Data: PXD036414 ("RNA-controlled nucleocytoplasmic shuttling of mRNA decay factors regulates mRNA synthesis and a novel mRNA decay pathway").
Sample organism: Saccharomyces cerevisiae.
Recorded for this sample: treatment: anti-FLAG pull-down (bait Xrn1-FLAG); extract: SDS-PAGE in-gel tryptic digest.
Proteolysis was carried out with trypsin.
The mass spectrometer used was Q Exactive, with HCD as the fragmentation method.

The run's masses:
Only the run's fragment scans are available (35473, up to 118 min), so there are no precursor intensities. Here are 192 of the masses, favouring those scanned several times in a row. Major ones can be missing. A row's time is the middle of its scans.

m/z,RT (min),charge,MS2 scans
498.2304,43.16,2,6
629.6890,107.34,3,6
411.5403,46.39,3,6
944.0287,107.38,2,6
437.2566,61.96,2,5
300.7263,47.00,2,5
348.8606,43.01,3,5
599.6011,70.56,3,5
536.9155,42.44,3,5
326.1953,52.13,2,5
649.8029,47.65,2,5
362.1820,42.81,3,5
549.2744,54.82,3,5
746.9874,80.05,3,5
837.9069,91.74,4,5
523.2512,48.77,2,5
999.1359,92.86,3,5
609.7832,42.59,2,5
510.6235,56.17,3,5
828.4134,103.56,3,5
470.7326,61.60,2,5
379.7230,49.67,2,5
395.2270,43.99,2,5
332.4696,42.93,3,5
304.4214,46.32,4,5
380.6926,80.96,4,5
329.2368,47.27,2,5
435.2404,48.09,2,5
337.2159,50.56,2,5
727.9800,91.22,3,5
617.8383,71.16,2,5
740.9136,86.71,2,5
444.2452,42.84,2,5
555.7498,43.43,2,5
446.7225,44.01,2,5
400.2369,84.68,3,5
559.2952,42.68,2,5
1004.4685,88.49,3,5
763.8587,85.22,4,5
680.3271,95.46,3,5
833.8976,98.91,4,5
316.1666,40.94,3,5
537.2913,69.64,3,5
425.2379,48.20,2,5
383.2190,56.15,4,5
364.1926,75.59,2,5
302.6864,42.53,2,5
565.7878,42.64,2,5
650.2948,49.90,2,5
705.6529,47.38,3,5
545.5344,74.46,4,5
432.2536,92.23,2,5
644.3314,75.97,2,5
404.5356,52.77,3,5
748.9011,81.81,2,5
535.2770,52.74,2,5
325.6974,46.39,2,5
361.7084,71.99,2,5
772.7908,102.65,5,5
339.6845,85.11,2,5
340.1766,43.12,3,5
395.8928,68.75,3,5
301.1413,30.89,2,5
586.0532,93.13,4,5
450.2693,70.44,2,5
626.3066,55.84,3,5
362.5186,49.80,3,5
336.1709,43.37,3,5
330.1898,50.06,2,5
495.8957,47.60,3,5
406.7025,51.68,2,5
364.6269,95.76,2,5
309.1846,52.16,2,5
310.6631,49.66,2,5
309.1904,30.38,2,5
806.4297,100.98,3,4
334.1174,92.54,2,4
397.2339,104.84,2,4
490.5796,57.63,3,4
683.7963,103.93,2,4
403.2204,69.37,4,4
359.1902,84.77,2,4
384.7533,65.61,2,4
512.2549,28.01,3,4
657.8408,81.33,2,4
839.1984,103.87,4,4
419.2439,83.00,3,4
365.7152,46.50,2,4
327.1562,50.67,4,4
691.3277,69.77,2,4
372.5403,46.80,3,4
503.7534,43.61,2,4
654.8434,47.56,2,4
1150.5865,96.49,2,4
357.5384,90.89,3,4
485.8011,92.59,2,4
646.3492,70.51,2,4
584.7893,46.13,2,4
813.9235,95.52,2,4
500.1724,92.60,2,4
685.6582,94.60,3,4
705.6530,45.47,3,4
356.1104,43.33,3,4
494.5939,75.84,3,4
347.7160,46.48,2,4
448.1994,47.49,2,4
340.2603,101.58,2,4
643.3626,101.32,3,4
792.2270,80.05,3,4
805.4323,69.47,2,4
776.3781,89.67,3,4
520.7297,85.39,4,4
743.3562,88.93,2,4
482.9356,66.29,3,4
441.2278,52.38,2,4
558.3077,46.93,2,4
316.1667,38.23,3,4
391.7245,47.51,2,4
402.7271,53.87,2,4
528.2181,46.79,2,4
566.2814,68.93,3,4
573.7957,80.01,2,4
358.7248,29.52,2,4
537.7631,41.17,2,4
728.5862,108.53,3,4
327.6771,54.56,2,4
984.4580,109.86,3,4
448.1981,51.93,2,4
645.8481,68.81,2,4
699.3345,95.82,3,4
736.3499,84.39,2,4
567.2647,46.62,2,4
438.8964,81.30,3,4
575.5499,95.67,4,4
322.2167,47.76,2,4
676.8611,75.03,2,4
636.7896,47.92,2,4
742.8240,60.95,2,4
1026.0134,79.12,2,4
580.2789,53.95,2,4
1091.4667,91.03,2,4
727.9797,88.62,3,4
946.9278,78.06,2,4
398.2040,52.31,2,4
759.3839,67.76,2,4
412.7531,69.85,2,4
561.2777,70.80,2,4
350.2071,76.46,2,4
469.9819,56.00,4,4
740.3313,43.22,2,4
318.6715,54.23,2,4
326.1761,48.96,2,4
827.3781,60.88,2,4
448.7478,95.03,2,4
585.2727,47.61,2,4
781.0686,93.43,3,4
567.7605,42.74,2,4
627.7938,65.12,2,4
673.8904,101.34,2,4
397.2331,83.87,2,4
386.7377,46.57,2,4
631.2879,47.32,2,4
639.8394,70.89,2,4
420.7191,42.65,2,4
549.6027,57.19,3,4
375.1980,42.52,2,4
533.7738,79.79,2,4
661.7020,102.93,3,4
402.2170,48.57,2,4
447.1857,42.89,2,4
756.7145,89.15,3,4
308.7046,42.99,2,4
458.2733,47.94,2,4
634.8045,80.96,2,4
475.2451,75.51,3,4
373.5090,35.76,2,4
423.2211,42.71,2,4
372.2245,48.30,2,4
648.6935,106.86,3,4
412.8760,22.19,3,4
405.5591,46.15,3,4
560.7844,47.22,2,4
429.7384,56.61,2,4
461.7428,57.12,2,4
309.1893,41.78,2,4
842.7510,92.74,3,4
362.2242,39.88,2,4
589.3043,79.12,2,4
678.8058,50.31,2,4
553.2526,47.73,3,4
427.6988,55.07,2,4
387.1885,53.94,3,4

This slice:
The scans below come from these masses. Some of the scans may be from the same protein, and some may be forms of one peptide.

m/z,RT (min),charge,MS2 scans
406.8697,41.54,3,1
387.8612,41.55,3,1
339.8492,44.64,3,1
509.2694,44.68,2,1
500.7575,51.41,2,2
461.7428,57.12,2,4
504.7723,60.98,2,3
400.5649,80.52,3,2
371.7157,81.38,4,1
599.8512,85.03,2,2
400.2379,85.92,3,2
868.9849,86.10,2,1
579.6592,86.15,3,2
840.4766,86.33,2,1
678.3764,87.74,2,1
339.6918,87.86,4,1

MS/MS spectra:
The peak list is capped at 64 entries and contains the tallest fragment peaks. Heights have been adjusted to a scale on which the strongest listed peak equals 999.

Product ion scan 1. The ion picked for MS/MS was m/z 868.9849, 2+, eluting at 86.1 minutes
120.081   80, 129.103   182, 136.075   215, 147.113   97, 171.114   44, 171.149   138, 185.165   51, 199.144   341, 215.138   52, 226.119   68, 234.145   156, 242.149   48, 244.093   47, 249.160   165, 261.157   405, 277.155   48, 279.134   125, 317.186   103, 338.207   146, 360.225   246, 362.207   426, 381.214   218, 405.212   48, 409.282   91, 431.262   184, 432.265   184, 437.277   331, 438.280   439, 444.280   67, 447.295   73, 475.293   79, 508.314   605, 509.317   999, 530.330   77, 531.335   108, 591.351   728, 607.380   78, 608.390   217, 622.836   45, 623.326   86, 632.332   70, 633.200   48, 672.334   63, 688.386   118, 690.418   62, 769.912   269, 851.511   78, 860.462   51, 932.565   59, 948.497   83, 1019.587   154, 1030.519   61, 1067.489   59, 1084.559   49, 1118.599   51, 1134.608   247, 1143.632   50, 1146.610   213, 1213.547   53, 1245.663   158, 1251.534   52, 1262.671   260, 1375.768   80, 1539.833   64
What it could be:
#1 VVYIQDSGK[+57.0215]VPIFSK, medium
Peaks accounted for:
- immonium F, 120.081
- y1-H2O, 129.103
- immonium Y, 136.075
- y1, 147.113
- a2, 171.149
- b2, 199.144
- y2, 234.145
- int IQ, 242.149
- int QD, 244.093
- int YI-CO, 249.160
- int YI, 277.155
- b3, 362.207
- y3, 381.214
- int YIQ, 405.212
- a4, 447.295
- b4, 475.293
- y5, 591.351
- y11-H2O^2, 622.836
- y11-NH3^2, 623.326
- y12^2, 688.386
- y6, 690.418
- y13^2, 769.912
- precursor-NH3^2, 860.462
- y8, 932.565
- y9, 1019.587
- b9-NH3, 1030.519
- y10, 1134.608
- b10, 1146.610
- y11-NH3, 1245.663
- y11, 1262.671
- y12, 1375.768

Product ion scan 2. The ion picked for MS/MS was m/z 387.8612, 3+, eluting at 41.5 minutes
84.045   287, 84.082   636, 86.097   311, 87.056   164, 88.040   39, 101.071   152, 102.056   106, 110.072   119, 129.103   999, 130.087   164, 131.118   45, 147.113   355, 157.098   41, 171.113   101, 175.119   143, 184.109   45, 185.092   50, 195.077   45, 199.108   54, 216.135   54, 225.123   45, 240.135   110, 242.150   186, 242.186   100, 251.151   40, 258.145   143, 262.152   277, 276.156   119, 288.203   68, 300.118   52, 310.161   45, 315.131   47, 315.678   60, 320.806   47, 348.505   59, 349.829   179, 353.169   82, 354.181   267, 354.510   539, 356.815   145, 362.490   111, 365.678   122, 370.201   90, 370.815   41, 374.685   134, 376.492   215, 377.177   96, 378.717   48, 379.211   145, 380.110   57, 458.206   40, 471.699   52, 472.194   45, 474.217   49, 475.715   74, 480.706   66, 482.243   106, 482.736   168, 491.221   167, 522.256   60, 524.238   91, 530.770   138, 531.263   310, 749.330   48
What it could be:
#1 TPSKQQSEEK, low
Peaks accounted for:
- immonium E-H2O, 84.045
- immonium K-NH3, 84.082
- immonium Q, 101.071
- immonium E, 102.056
- y1-H2O, 129.103
- y1-NH3, 130.087
- y1, 147.113
- a2, 171.113
- b2, 199.108
- a3, 258.145
- y2, 276.156
- y9^3, 354.181
- y4-H2O, 474.217
- y8^2, 482.243
- y9-NH3^2, 522.256
- y9^2, 530.770

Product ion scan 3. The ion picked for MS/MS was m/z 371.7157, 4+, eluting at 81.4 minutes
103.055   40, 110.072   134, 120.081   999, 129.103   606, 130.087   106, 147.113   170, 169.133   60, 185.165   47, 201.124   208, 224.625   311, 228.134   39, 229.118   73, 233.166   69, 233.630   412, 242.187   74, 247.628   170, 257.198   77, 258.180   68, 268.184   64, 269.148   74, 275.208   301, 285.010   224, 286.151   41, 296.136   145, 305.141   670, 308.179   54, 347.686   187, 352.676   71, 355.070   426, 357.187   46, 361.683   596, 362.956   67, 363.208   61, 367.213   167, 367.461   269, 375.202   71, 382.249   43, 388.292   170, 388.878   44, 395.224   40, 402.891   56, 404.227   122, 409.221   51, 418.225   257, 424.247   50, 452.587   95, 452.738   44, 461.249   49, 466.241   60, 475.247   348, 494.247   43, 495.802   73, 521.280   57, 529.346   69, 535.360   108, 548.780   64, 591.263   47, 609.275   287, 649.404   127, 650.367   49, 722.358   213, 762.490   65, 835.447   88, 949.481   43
What it could be:
#1 ERAHDLLNFIKK, high
Peaks accounted for:
- immonium H, 110.072
- immonium F, 120.081
- y1-H2O, 129.103
- y1-NH3, 130.087
- y1, 147.113
- int DL-CO, 201.124
- int LN, 228.134
- int DL, 229.118
- int IK, 242.187
- b4^2, 247.628
- y2-H2O, 257.198
- y2-NH3, 258.180
- y4^2, 268.184
- y2, 275.208
- b2, 286.151
- b5-H2O^2, 296.136
- b5^2, 305.141
- b6-H2O^2, 352.676
- b3, 357.187
- b6^2, 361.683
- precursor-H2O^4, 367.213
- precursor-NH3^4, 367.461
- int LNF, 375.202
- y3, 388.292
- b7-H2O^2, 409.221
- b7^2, 418.225
- b8-H2O^2, 466.241
- b8^2, 475.247
- b4, 494.247
- y8^2, 495.802
- y4, 535.360
- b9^2, 548.780
- b5-H2O, 591.263
- b5, 609.275
- y5, 649.404
- b6, 722.358
- y6, 762.490
- b7, 835.447
- b8, 949.481

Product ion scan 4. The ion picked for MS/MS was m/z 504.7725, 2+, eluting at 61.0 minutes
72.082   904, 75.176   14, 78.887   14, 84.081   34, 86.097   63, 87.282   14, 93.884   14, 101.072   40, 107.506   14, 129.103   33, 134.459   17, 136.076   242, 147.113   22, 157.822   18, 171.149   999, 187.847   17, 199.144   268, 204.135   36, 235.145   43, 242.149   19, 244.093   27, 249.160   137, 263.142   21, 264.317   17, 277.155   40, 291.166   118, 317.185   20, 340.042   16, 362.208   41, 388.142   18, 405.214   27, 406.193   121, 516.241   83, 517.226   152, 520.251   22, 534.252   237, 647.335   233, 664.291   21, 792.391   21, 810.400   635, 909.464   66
What it could be:
#1 VVYIQDSGK, high
Peaks accounted for:
- immonium V, 72.082
- immonium K-NH3, 84.081
- immonium L/I, 86.097
- immonium Q, 101.072
- y1-H2O, 129.103
- immonium Y, 136.076
- y1, 147.113
- a2, 171.149
- b2, 199.144
- y2, 204.135
- int IQ, 242.149
- int QD, 244.093
- int YI-CO, 249.160
- int YI, 277.155
- y3, 291.166
- b3, 362.208
- int YIQ, 405.214
- y4, 406.193
- y5-H2O, 516.241
- y5-NH3, 517.226
- y5, 534.252
- y6, 647.335
- y7-H2O, 792.391
- y7, 810.400
- y8, 909.464

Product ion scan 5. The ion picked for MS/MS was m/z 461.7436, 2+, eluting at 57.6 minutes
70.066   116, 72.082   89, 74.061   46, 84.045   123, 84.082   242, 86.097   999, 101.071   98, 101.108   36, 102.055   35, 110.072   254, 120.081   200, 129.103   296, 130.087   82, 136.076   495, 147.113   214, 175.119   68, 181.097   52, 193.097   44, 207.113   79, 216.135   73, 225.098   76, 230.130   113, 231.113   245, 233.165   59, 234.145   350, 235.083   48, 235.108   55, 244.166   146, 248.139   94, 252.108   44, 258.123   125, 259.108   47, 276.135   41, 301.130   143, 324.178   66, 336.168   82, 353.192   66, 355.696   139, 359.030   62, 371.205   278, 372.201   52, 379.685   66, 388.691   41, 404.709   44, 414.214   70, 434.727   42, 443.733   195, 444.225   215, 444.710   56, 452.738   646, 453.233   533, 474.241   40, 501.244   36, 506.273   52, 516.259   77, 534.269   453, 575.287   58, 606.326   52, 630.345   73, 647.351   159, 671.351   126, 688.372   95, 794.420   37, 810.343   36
What it could be:
#1 QFIYHSK, high
Peaks accounted for:
- immonium Q-NH3, 84.045
- immonium K-NH3, 84.082
- immonium L/I, 86.097
- a1, 101.071
- immonium K, 101.108
- immonium H, 110.072
- immonium F, 120.081
- y1-H2O, 129.103
- y1-NH3, 130.087
- immonium Y, 136.076
- y1, 147.113
- y2-H2O, 216.135
- int HS, 225.098
- y2, 234.145
- a2, 248.139
- b2-H2O, 258.123
- b2-NH3, 259.108
- b2, 276.135
- int YH, 301.130
- y5^2, 324.178
- b5-H2O^2, 336.168
- y3-H2O, 353.192
- y3, 371.205
- b6-H2O^2, 379.685
- b6^2, 388.691
- int IYH, 414.214
- precursor-H2O^2, 452.738
- precursor-NH3^2, 453.233
- int IYHS, 501.244
- y4-H2O, 516.259
- y4, 534.269
- y5, 647.351
- y6, 794.420

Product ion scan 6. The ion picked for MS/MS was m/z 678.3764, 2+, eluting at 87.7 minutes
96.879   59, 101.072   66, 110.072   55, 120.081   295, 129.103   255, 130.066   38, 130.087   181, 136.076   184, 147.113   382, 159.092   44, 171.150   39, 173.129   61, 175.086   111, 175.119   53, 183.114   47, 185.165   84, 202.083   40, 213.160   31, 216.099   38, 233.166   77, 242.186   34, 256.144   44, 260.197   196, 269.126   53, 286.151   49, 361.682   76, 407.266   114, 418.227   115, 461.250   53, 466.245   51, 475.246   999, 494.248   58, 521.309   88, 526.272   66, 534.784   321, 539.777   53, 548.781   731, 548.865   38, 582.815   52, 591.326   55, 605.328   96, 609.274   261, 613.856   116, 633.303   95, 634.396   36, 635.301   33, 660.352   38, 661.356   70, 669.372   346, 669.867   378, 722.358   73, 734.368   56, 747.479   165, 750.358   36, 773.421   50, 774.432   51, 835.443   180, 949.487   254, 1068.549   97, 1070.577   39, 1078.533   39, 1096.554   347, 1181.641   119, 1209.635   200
Against scan 3, the neutral mass is about 128.10 Da lighter. The peaks in common include scan 3's b6, b6^2, b7, b7^2, b8, b8^2, b9^2 and y1. Shifted by that mass: scan 3's y3 to 260.197 (y2 here), y4 to 407.266 (y3 here), y5 to 521.309 (y4 here), y6 to 634.396 (y5 here).
What it could be:
#1 ERAHDLLNFIK, high
Peaks accounted for:
- immonium H, 110.072
- immonium F, 120.081
- y1-H2O, 129.103
- y1-NH3, 130.087
- y1, 147.113
- y2-H2O, 242.186
- y2, 260.197
- b2-NH3, 269.126
- b2, 286.151
- b6^2, 361.682
- y3, 407.266
- b7^2, 418.227
- b8-H2O^2, 466.245
- b8^2, 475.246
- b4, 494.248
- y4, 521.309
- b9-H2O^2, 539.777
- b9^2, 548.781
- b10^2, 605.328
- b5, 609.274
- y10^2, 613.856
- y5, 634.396
- precursor-H2O^2, 669.372
- precursor-NH3^2, 669.867
- b6, 722.358
- y6, 747.479
- b7, 835.443
- b8, 949.487
- b9, 1096.554
- a10, 1181.641
- b10, 1209.635

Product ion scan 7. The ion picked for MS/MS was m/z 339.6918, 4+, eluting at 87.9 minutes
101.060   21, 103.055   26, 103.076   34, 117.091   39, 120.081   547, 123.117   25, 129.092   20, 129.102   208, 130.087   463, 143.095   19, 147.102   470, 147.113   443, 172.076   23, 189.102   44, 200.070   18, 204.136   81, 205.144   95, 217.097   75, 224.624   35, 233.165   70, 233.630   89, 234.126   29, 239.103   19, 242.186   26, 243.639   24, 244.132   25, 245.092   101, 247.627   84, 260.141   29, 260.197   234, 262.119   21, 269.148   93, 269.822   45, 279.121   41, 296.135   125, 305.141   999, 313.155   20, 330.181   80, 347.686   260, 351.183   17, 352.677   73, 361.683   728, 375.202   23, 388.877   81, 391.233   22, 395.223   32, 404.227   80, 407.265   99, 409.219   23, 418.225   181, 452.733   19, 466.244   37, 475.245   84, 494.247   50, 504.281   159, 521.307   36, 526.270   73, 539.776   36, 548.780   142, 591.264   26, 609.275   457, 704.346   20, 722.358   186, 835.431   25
Same neutral mass as scan 6, in a different charge state and at about the same time. The peaks in common include that scan's b6^2, b7^2, b8^2, b9^2, y1, y2, y3 and y4.
What it could be:
#1 ERAHDLLNFIK, high
Peaks accounted for:
- immonium F, 120.081
- y1-H2O, 129.102
- y1-NH3, 130.087
- y1, 147.113
- y3^2, 204.136
- int NF-CO, 234.126
- y2-H2O, 242.186
- b4^2, 247.627
- y2, 260.197
- int NF, 262.119
- b5-H2O^2, 296.135
- b5^2, 305.141
- b6-H2O^2, 352.677
- b6^2, 361.683
- int LNF, 375.202
- y3, 407.265
- b7-H2O^2, 409.219
- b7^2, 418.225
- b8-H2O^2, 466.244
- b8^2, 475.245
- b4, 494.247
- y4-NH3, 504.281
- y4, 521.307
- b9-H2O^2, 539.776
- b9^2, 548.780
- b5-H2O, 591.264
- b5, 609.275
- b6-H2O, 704.346
- b6, 722.358

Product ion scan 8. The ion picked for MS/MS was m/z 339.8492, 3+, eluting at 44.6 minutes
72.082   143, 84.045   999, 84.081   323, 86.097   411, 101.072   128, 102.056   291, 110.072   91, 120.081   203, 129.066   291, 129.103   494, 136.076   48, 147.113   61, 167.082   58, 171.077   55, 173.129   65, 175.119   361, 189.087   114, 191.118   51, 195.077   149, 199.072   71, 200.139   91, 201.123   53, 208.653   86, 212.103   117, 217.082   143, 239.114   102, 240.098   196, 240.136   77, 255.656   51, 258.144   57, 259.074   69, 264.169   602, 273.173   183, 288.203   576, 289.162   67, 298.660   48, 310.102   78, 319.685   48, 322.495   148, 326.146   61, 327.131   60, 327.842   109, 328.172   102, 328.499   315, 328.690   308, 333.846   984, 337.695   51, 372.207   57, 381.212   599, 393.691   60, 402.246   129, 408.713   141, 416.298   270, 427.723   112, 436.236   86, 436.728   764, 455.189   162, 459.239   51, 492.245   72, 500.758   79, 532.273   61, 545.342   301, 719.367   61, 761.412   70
What it could be:
#1 QQSEEKLR, high
Peaks accounted for:
- immonium E-H2O, 84.045
- immonium K-NH3, 84.081
- immonium L/I, 86.097
- a1, 101.072
- immonium E, 102.056
- y1, 175.119
- int SE-CO, 189.087
- int SE-H2O, 199.072
- y3-NH3^2, 200.139
- y3^2, 208.653
- int SE, 217.082
- b2-H2O, 239.114
- b2-NH3, 240.098
- int EK-H2O, 240.136
- int EK, 258.144
- y4-H2O^2, 264.169
- y4^2, 273.173
- y2, 288.203
- b3-H2O, 326.146
- b3-NH3, 327.131
- y5-H2O^2, 328.690
- precursor-H2O^3, 333.846
- y5^2, 337.695
- y6-H2O^2, 372.207
- y6^2, 381.212
- y3, 416.298
- y7-H2O^2, 436.236
- y7-NH3^2, 436.728
- b4-H2O, 455.189
- y4, 545.342
- y6, 761.412

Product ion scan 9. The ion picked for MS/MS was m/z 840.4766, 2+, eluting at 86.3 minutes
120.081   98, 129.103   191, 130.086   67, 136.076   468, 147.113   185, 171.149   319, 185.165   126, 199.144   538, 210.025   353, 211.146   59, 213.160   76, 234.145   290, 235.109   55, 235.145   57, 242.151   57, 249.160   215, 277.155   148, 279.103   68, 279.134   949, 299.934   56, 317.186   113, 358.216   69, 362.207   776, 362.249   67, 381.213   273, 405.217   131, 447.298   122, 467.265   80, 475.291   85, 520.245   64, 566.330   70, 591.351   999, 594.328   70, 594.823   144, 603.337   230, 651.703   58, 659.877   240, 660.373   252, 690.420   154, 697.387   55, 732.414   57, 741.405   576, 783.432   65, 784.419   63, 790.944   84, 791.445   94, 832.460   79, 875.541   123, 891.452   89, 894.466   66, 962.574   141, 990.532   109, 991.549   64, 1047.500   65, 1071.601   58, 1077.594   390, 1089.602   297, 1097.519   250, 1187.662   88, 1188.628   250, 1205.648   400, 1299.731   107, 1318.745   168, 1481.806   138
Relative to scan 4, this peptide measures about 671.41 Da heavier. Recurring here: that scan's b2, b3 and y1. Moved by the same mass: that scan's y2 to 875.541 (y8 here), y3 to 962.574 (y9 here), y4 to 1077.594 (y10 here), y5 to 1205.648 (y11 here), y6 to 1318.745 (y12 here).
What it could be:
#1 VVYIQDSGKVPIFSK, high
Peaks accounted for:
- immonium F, 120.081
- y1-H2O, 129.103
- y1-NH3, 130.086
- immonium Y, 136.076
- y1, 147.113
- a2, 171.149
- b2, 199.144
- int PI, 211.146
- y2, 234.145
- int FS, 235.109
- int IQ, 242.151
- int YI-CO, 249.160
- int YI, 277.155
- int PIF, 358.216
- b3, 362.207
- y3, 381.213
- int YIQ, 405.217
- a4, 447.298
- b4, 475.291
- y5, 591.351
- y11-H2O^2, 594.328
- y11-NH3^2, 594.823
- y11^2, 603.337
- y12^2, 659.877
- y12^2 13C, 660.373
- y6, 690.420
- y13^2, 741.405
- y14^2, 790.944
- y14^2 13C, 791.445
- y8, 875.541
- y9, 962.574
- b9, 990.532
- b10-H2O, 1071.601
- y10, 1077.594
- b10, 1089.602
- y11-NH3, 1188.628
- y11, 1205.648
- b12, 1299.731
- y12, 1318.745
- y13, 1481.806

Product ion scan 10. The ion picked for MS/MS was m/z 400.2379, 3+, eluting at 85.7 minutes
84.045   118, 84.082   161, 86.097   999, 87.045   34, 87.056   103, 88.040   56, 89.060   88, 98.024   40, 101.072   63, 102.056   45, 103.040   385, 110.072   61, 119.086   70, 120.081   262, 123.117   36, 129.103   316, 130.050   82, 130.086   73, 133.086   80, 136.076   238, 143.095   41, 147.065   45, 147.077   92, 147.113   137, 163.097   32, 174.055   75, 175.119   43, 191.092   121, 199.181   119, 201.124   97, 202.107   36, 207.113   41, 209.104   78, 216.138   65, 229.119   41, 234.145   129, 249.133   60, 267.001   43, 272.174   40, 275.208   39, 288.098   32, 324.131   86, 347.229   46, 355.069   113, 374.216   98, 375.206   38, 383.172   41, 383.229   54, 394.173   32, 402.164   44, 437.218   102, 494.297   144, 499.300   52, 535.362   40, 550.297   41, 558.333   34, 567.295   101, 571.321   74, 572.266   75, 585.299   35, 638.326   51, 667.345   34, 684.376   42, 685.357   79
Compared with scan 3, this peptide measures about 285.14 Da lighter. Recurring here: scan 3's y1, y2 and y4. Moved by the same mass: that scan's b4 to 209.104 (b2 here), b5 to 324.131 (b3 here), b6 to 437.218 (b4 here), b7 to 550.297 (b5 here).
What it could be:
#1 AHDLLNFIKK, high
Peaks accounted for:
- immonium K-NH3, 84.082
- immonium L/I, 86.097
- immonium N, 87.056
- immonium D, 88.040
- immonium H, 110.072
- immonium F, 120.081
- y1-H2O, 129.103
- y1-NH3, 130.086
- y1, 147.113
- b2-H2O, 191.092
- b2, 209.104
- y2, 275.208
- b3, 324.131
- int LNF, 375.206
- b4, 437.218
- y4, 535.362
- b5, 550.297

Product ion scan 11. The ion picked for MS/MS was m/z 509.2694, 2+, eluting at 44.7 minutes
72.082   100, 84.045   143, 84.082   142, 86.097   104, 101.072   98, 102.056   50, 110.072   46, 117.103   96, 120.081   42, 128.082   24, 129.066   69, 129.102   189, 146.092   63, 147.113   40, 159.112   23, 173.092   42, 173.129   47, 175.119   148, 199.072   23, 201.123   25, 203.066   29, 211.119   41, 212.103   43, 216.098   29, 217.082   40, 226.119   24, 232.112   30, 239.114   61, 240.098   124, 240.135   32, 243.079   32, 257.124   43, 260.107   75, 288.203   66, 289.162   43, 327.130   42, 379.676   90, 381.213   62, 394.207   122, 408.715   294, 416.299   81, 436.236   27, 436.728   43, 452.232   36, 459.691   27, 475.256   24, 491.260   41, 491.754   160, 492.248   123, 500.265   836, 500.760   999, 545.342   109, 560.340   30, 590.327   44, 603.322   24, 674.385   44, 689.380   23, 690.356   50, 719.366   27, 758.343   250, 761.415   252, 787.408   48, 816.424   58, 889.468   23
Same neutral mass as scan 8, in a different charge state and at about the same time. Shared peaks include that scan's y1, y2, y3, y4, y6 and y6^2.
What it could be:
#1 QQSEEKLR, high
Peaks accounted for:
- immonium E-H2O, 84.045
- immonium K-NH3, 84.082
- immonium L/I, 86.097
- a1, 101.072
- immonium E, 102.056
- y1, 175.119
- int SE-H2O, 199.072
- int QS, 216.098
- int SE, 217.082
- b2-H2O, 239.114
- b2-NH3, 240.098
- b2, 257.124
- y2, 288.203
- b3-NH3, 327.130
- y6^2, 381.213
- y3, 416.299
- y7-H2O^2, 436.236
- y7-NH3^2, 436.728
- precursor-H2O^2, 500.265
- precursor-NH3^2, 500.760
- y4, 545.342
- y5, 674.385
- y6, 761.415
- y7, 889.468

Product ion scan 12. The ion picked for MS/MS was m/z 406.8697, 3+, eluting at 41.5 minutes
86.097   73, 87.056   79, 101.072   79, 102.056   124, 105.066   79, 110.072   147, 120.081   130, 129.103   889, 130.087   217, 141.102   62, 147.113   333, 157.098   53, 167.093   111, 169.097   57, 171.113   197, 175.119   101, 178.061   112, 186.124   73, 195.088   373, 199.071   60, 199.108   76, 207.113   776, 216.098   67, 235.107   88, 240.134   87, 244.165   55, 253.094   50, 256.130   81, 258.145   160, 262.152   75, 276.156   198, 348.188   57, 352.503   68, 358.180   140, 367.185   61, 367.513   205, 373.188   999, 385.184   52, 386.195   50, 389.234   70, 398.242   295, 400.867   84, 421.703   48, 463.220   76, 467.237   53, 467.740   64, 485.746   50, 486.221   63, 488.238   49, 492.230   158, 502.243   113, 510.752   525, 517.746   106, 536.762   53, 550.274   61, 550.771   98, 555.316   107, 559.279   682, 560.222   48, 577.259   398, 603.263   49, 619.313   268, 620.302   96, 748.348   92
What it could be:
#1 TPSK[+57.0215]QQSEEK, fairly high
Peaks accounted for:
- immonium Q, 101.072
- immonium E, 102.056
- y1-H2O, 129.103
- y1-NH3, 130.087
- y1, 147.113
- a2, 171.113
- b2, 199.108
- a3, 258.145
- y2, 276.156
- y9^3, 373.188
- precursor-H2O^3, 400.867
- b8-H2O^2, 463.220
- y7^2, 467.237
- y4, 492.230
- y8-NH3^2, 502.243
- y8^2, 510.752
- y9-H2O^2, 550.274
- y9^2, 559.279
- y5-NH3, 603.263
- y6, 748.348

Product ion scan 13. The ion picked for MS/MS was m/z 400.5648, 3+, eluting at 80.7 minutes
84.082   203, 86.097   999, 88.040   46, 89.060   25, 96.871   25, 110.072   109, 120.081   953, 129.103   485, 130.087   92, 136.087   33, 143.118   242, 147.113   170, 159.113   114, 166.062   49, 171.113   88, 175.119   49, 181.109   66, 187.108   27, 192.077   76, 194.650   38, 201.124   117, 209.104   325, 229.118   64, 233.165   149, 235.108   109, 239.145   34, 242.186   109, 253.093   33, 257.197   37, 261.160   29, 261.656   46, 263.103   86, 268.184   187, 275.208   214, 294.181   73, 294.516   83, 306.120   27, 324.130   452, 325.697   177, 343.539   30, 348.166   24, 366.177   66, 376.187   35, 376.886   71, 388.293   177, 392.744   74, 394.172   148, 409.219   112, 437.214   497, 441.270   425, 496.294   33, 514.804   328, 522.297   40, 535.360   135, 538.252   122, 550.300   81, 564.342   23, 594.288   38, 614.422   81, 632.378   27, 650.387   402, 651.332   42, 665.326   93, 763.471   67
Compared with scan 10, this peptide measures about 0.98 Da heavier. Recurring here: that scan's b2, b3, b4, b5, y1, y2 and y4.
What it could be:
#1 AHDLLN[+0.9840]FIKK, high
Peaks accounted for:
- immonium K-NH3, 84.082
- immonium L/I, 86.097
- immonium D, 88.040
- immonium H, 110.072
- immonium F, 120.081
- y1-H2O, 129.103
- y1-NH3, 130.087
- y1, 147.113
- a2, 181.109
- y3^2, 194.650
- int DL-CO, 201.124
- b2, 209.104
- int DL, 229.118
- int FI-CO, 233.165
- int N[+0.9840]F-CO, 235.108
- int IK, 242.186
- int HD, 253.093
- y2-H2O, 257.197
- int FI, 261.160
- int N[+0.9840]F, 263.103
- y4^2, 268.184
- y2, 275.208
- b3-H2O, 306.120
- b3, 324.130
- y5^2, 325.697
- int HDL, 366.177
- int LN[+0.9840]F, 376.187
- y9^3, 376.886
- y3, 388.293
- a4, 409.219
- b4, 437.214
- y8^2, 496.294
- y4, 535.360
- b5, 550.300
- y5, 650.387
- b6, 665.326
- y6, 763.471

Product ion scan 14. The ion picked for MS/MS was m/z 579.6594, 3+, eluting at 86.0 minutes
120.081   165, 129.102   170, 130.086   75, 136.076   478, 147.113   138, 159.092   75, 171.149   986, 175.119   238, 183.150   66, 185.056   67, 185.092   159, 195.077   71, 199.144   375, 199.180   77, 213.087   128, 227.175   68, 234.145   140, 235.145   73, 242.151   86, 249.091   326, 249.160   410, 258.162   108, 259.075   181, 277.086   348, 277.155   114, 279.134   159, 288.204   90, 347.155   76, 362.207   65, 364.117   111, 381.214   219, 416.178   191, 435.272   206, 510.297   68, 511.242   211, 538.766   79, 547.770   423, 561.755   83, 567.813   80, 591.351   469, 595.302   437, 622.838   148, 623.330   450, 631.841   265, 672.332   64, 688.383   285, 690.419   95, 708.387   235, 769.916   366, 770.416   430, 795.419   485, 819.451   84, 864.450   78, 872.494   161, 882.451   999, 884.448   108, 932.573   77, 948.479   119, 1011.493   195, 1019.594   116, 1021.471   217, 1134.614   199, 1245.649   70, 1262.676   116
Relative to scan 9, this peptide measures about 57.02 Da heavier. Recurring here: that scan's b2, b3, y1, y2, y3, y5 and y6. Shifted by that mass, divided by the ion's charge: scan 9's y9 to 1019.594, y10 to 1134.614, y11 to 1262.676, y11^2 to 631.841, y12^2 to 688.383.
What it could be:
#1 VVYIQDSGK[+57.0215]VPIFSK, medium
Peaks accounted for:
- immonium F, 120.081
- y1-H2O, 129.102
- y1-NH3, 130.086
- immonium Y, 136.076
- y1, 147.113
- a2, 171.149
- b2, 199.144
- y2, 234.145
- int IQ, 242.151
- int YI-CO, 249.160
- int YI, 277.155
- b3, 362.207
- y3, 381.214
- y9^2, 510.297
- y10^2, 567.813
- y5, 591.351
- y11-H2O^2, 622.838
- y11-NH3^2, 623.330
- y11^2, 631.841
- y12^2, 688.383
- y6, 690.419
- y13^2, 769.916
- y13^2 13C, 770.416
- y14^2, 819.451
- y9, 1019.594
- y10, 1134.614
- y11-NH3, 1245.649
- y11, 1262.676

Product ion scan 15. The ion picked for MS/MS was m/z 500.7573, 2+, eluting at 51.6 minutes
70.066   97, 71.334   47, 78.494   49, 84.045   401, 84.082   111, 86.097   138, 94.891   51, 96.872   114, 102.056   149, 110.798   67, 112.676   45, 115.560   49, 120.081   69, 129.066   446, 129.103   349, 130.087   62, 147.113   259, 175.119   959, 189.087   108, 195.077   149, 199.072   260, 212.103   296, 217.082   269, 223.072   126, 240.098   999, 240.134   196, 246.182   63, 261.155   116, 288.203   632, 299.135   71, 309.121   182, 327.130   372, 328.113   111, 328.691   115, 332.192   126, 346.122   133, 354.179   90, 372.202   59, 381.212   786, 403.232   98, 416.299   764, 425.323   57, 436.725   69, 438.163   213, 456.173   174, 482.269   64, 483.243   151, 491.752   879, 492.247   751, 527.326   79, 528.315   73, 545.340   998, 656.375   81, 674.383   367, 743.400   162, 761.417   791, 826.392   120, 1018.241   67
Compared with scan 11, this peptide measures about 17.02 Da lighter. Shared peaks include that scan's y1, y2, y3, y4, y5, y6 and y6^2. Shifted by that mass: that scan's b2 to 240.098.
What it could be:
#1 [-17.0265]-QQSEEKLR, high
Peaks accounted for:
- a1, 84.045
- immonium K-NH3, 84.082
- immonium L/I, 86.097
- immonium E, 102.056
- y1, 175.119
- int SE-CO, 189.087
- int SE-H2O, 199.072
- a2, 212.103
- int SE, 217.082
- b2-NH3, 223.072
- b2, 240.098
- y2, 288.203
- a3, 299.135
- b3-H2O, 309.121
- b3, 327.130
- int SEE-H2O, 328.113
- y5-H2O^2, 328.691
- int SEE, 346.122
- y6^2, 381.212
- y3, 416.299
- y7-NH3^2, 436.725
- b4-H2O, 438.163
- b4, 456.173
- precursor-H2O^2, 491.752
- precursor-NH3^2, 492.247
- y4-H2O, 527.326
- y4-NH3, 528.315
- y4, 545.340
- y5-H2O, 656.375
- y5, 674.383
- y6-H2O, 743.400
- y6, 761.417
- b7, 826.392

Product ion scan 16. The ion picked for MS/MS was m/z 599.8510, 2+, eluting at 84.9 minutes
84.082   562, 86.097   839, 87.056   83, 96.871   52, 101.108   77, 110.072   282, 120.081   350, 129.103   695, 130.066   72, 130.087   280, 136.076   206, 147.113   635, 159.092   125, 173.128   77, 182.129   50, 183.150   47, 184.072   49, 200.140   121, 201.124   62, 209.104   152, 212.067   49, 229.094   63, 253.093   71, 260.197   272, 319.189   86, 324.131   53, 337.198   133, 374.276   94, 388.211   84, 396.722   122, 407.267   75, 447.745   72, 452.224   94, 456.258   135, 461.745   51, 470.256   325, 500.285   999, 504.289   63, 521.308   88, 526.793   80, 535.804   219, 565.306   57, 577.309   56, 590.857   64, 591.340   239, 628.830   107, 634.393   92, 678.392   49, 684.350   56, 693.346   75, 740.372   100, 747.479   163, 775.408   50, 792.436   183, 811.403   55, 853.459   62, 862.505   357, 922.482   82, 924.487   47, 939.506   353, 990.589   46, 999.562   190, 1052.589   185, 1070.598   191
Same neutral mass as scan 10, at another charge. Shared peaks include that scan's b2, b3 and y1.
What it could be:
#1 AHDLLNFIKK, fairly high
Peaks accounted for:
- immonium K-NH3, 84.082
- immonium L/I, 86.097
- immonium N, 87.056
- immonium K, 101.108
- immonium H, 110.072
- immonium F, 120.081
- y1-H2O, 129.103
- y1-NH3, 130.087
- y1, 147.113
- b2, 209.104
- b3, 324.131
- b9^2, 526.793
- precursor-NH3^2, 591.340
- b7, 811.403
- b8, 924.487
- y8, 990.589
- b9, 1052.589

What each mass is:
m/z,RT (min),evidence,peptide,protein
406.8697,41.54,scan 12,TPSK[+57.0215]QQSEEK,XRN1
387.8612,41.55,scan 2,TPSKQQSEEK (uncertain),"XRN1, if the peptide is right"
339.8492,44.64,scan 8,QQSEEKLR,XRN1
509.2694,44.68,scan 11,QQSEEKLR,XRN1
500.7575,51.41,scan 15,[-17.0265]-QQSEEKLR,XRN1
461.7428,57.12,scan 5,QFIYHSK,XRN1
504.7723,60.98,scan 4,VVYIQDSGK,XRN1
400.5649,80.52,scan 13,AHDLLN[+0.9840]FIKK,XRN1
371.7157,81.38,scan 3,ERAHDLLNFIKK,XRN1
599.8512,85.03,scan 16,AHDLLNFIKK,XRN1
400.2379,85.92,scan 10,AHDLLNFIKK,XRN1
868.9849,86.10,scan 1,VVYIQDSGK[+57.0215]VPIFSK (uncertain),"XRN1, if the peptide is right"
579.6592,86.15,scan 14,VVYIQDSGK[+57.0215]VPIFSK (uncertain),"XRN1, if the peptide is right"
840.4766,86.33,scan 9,VVYIQDSGKVPIFSK,XRN1
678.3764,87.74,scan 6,ERAHDLLNFIK,XRN1
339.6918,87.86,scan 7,ERAHDLLNFIK,XRN1

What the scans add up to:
- Scans 3, 4, 5, 6, 7, 8, 9, 10, 11, 12, 13, 15 and 16: 8 peptides of 5'-3' exoribonuclease 1 (XRN1, P22147). These scans cover residues 1171-1185, 1238-1244, 1269-1280 and 1282-1293 of its 1528 residues. Scans 1, 2 and 14 may belong here too.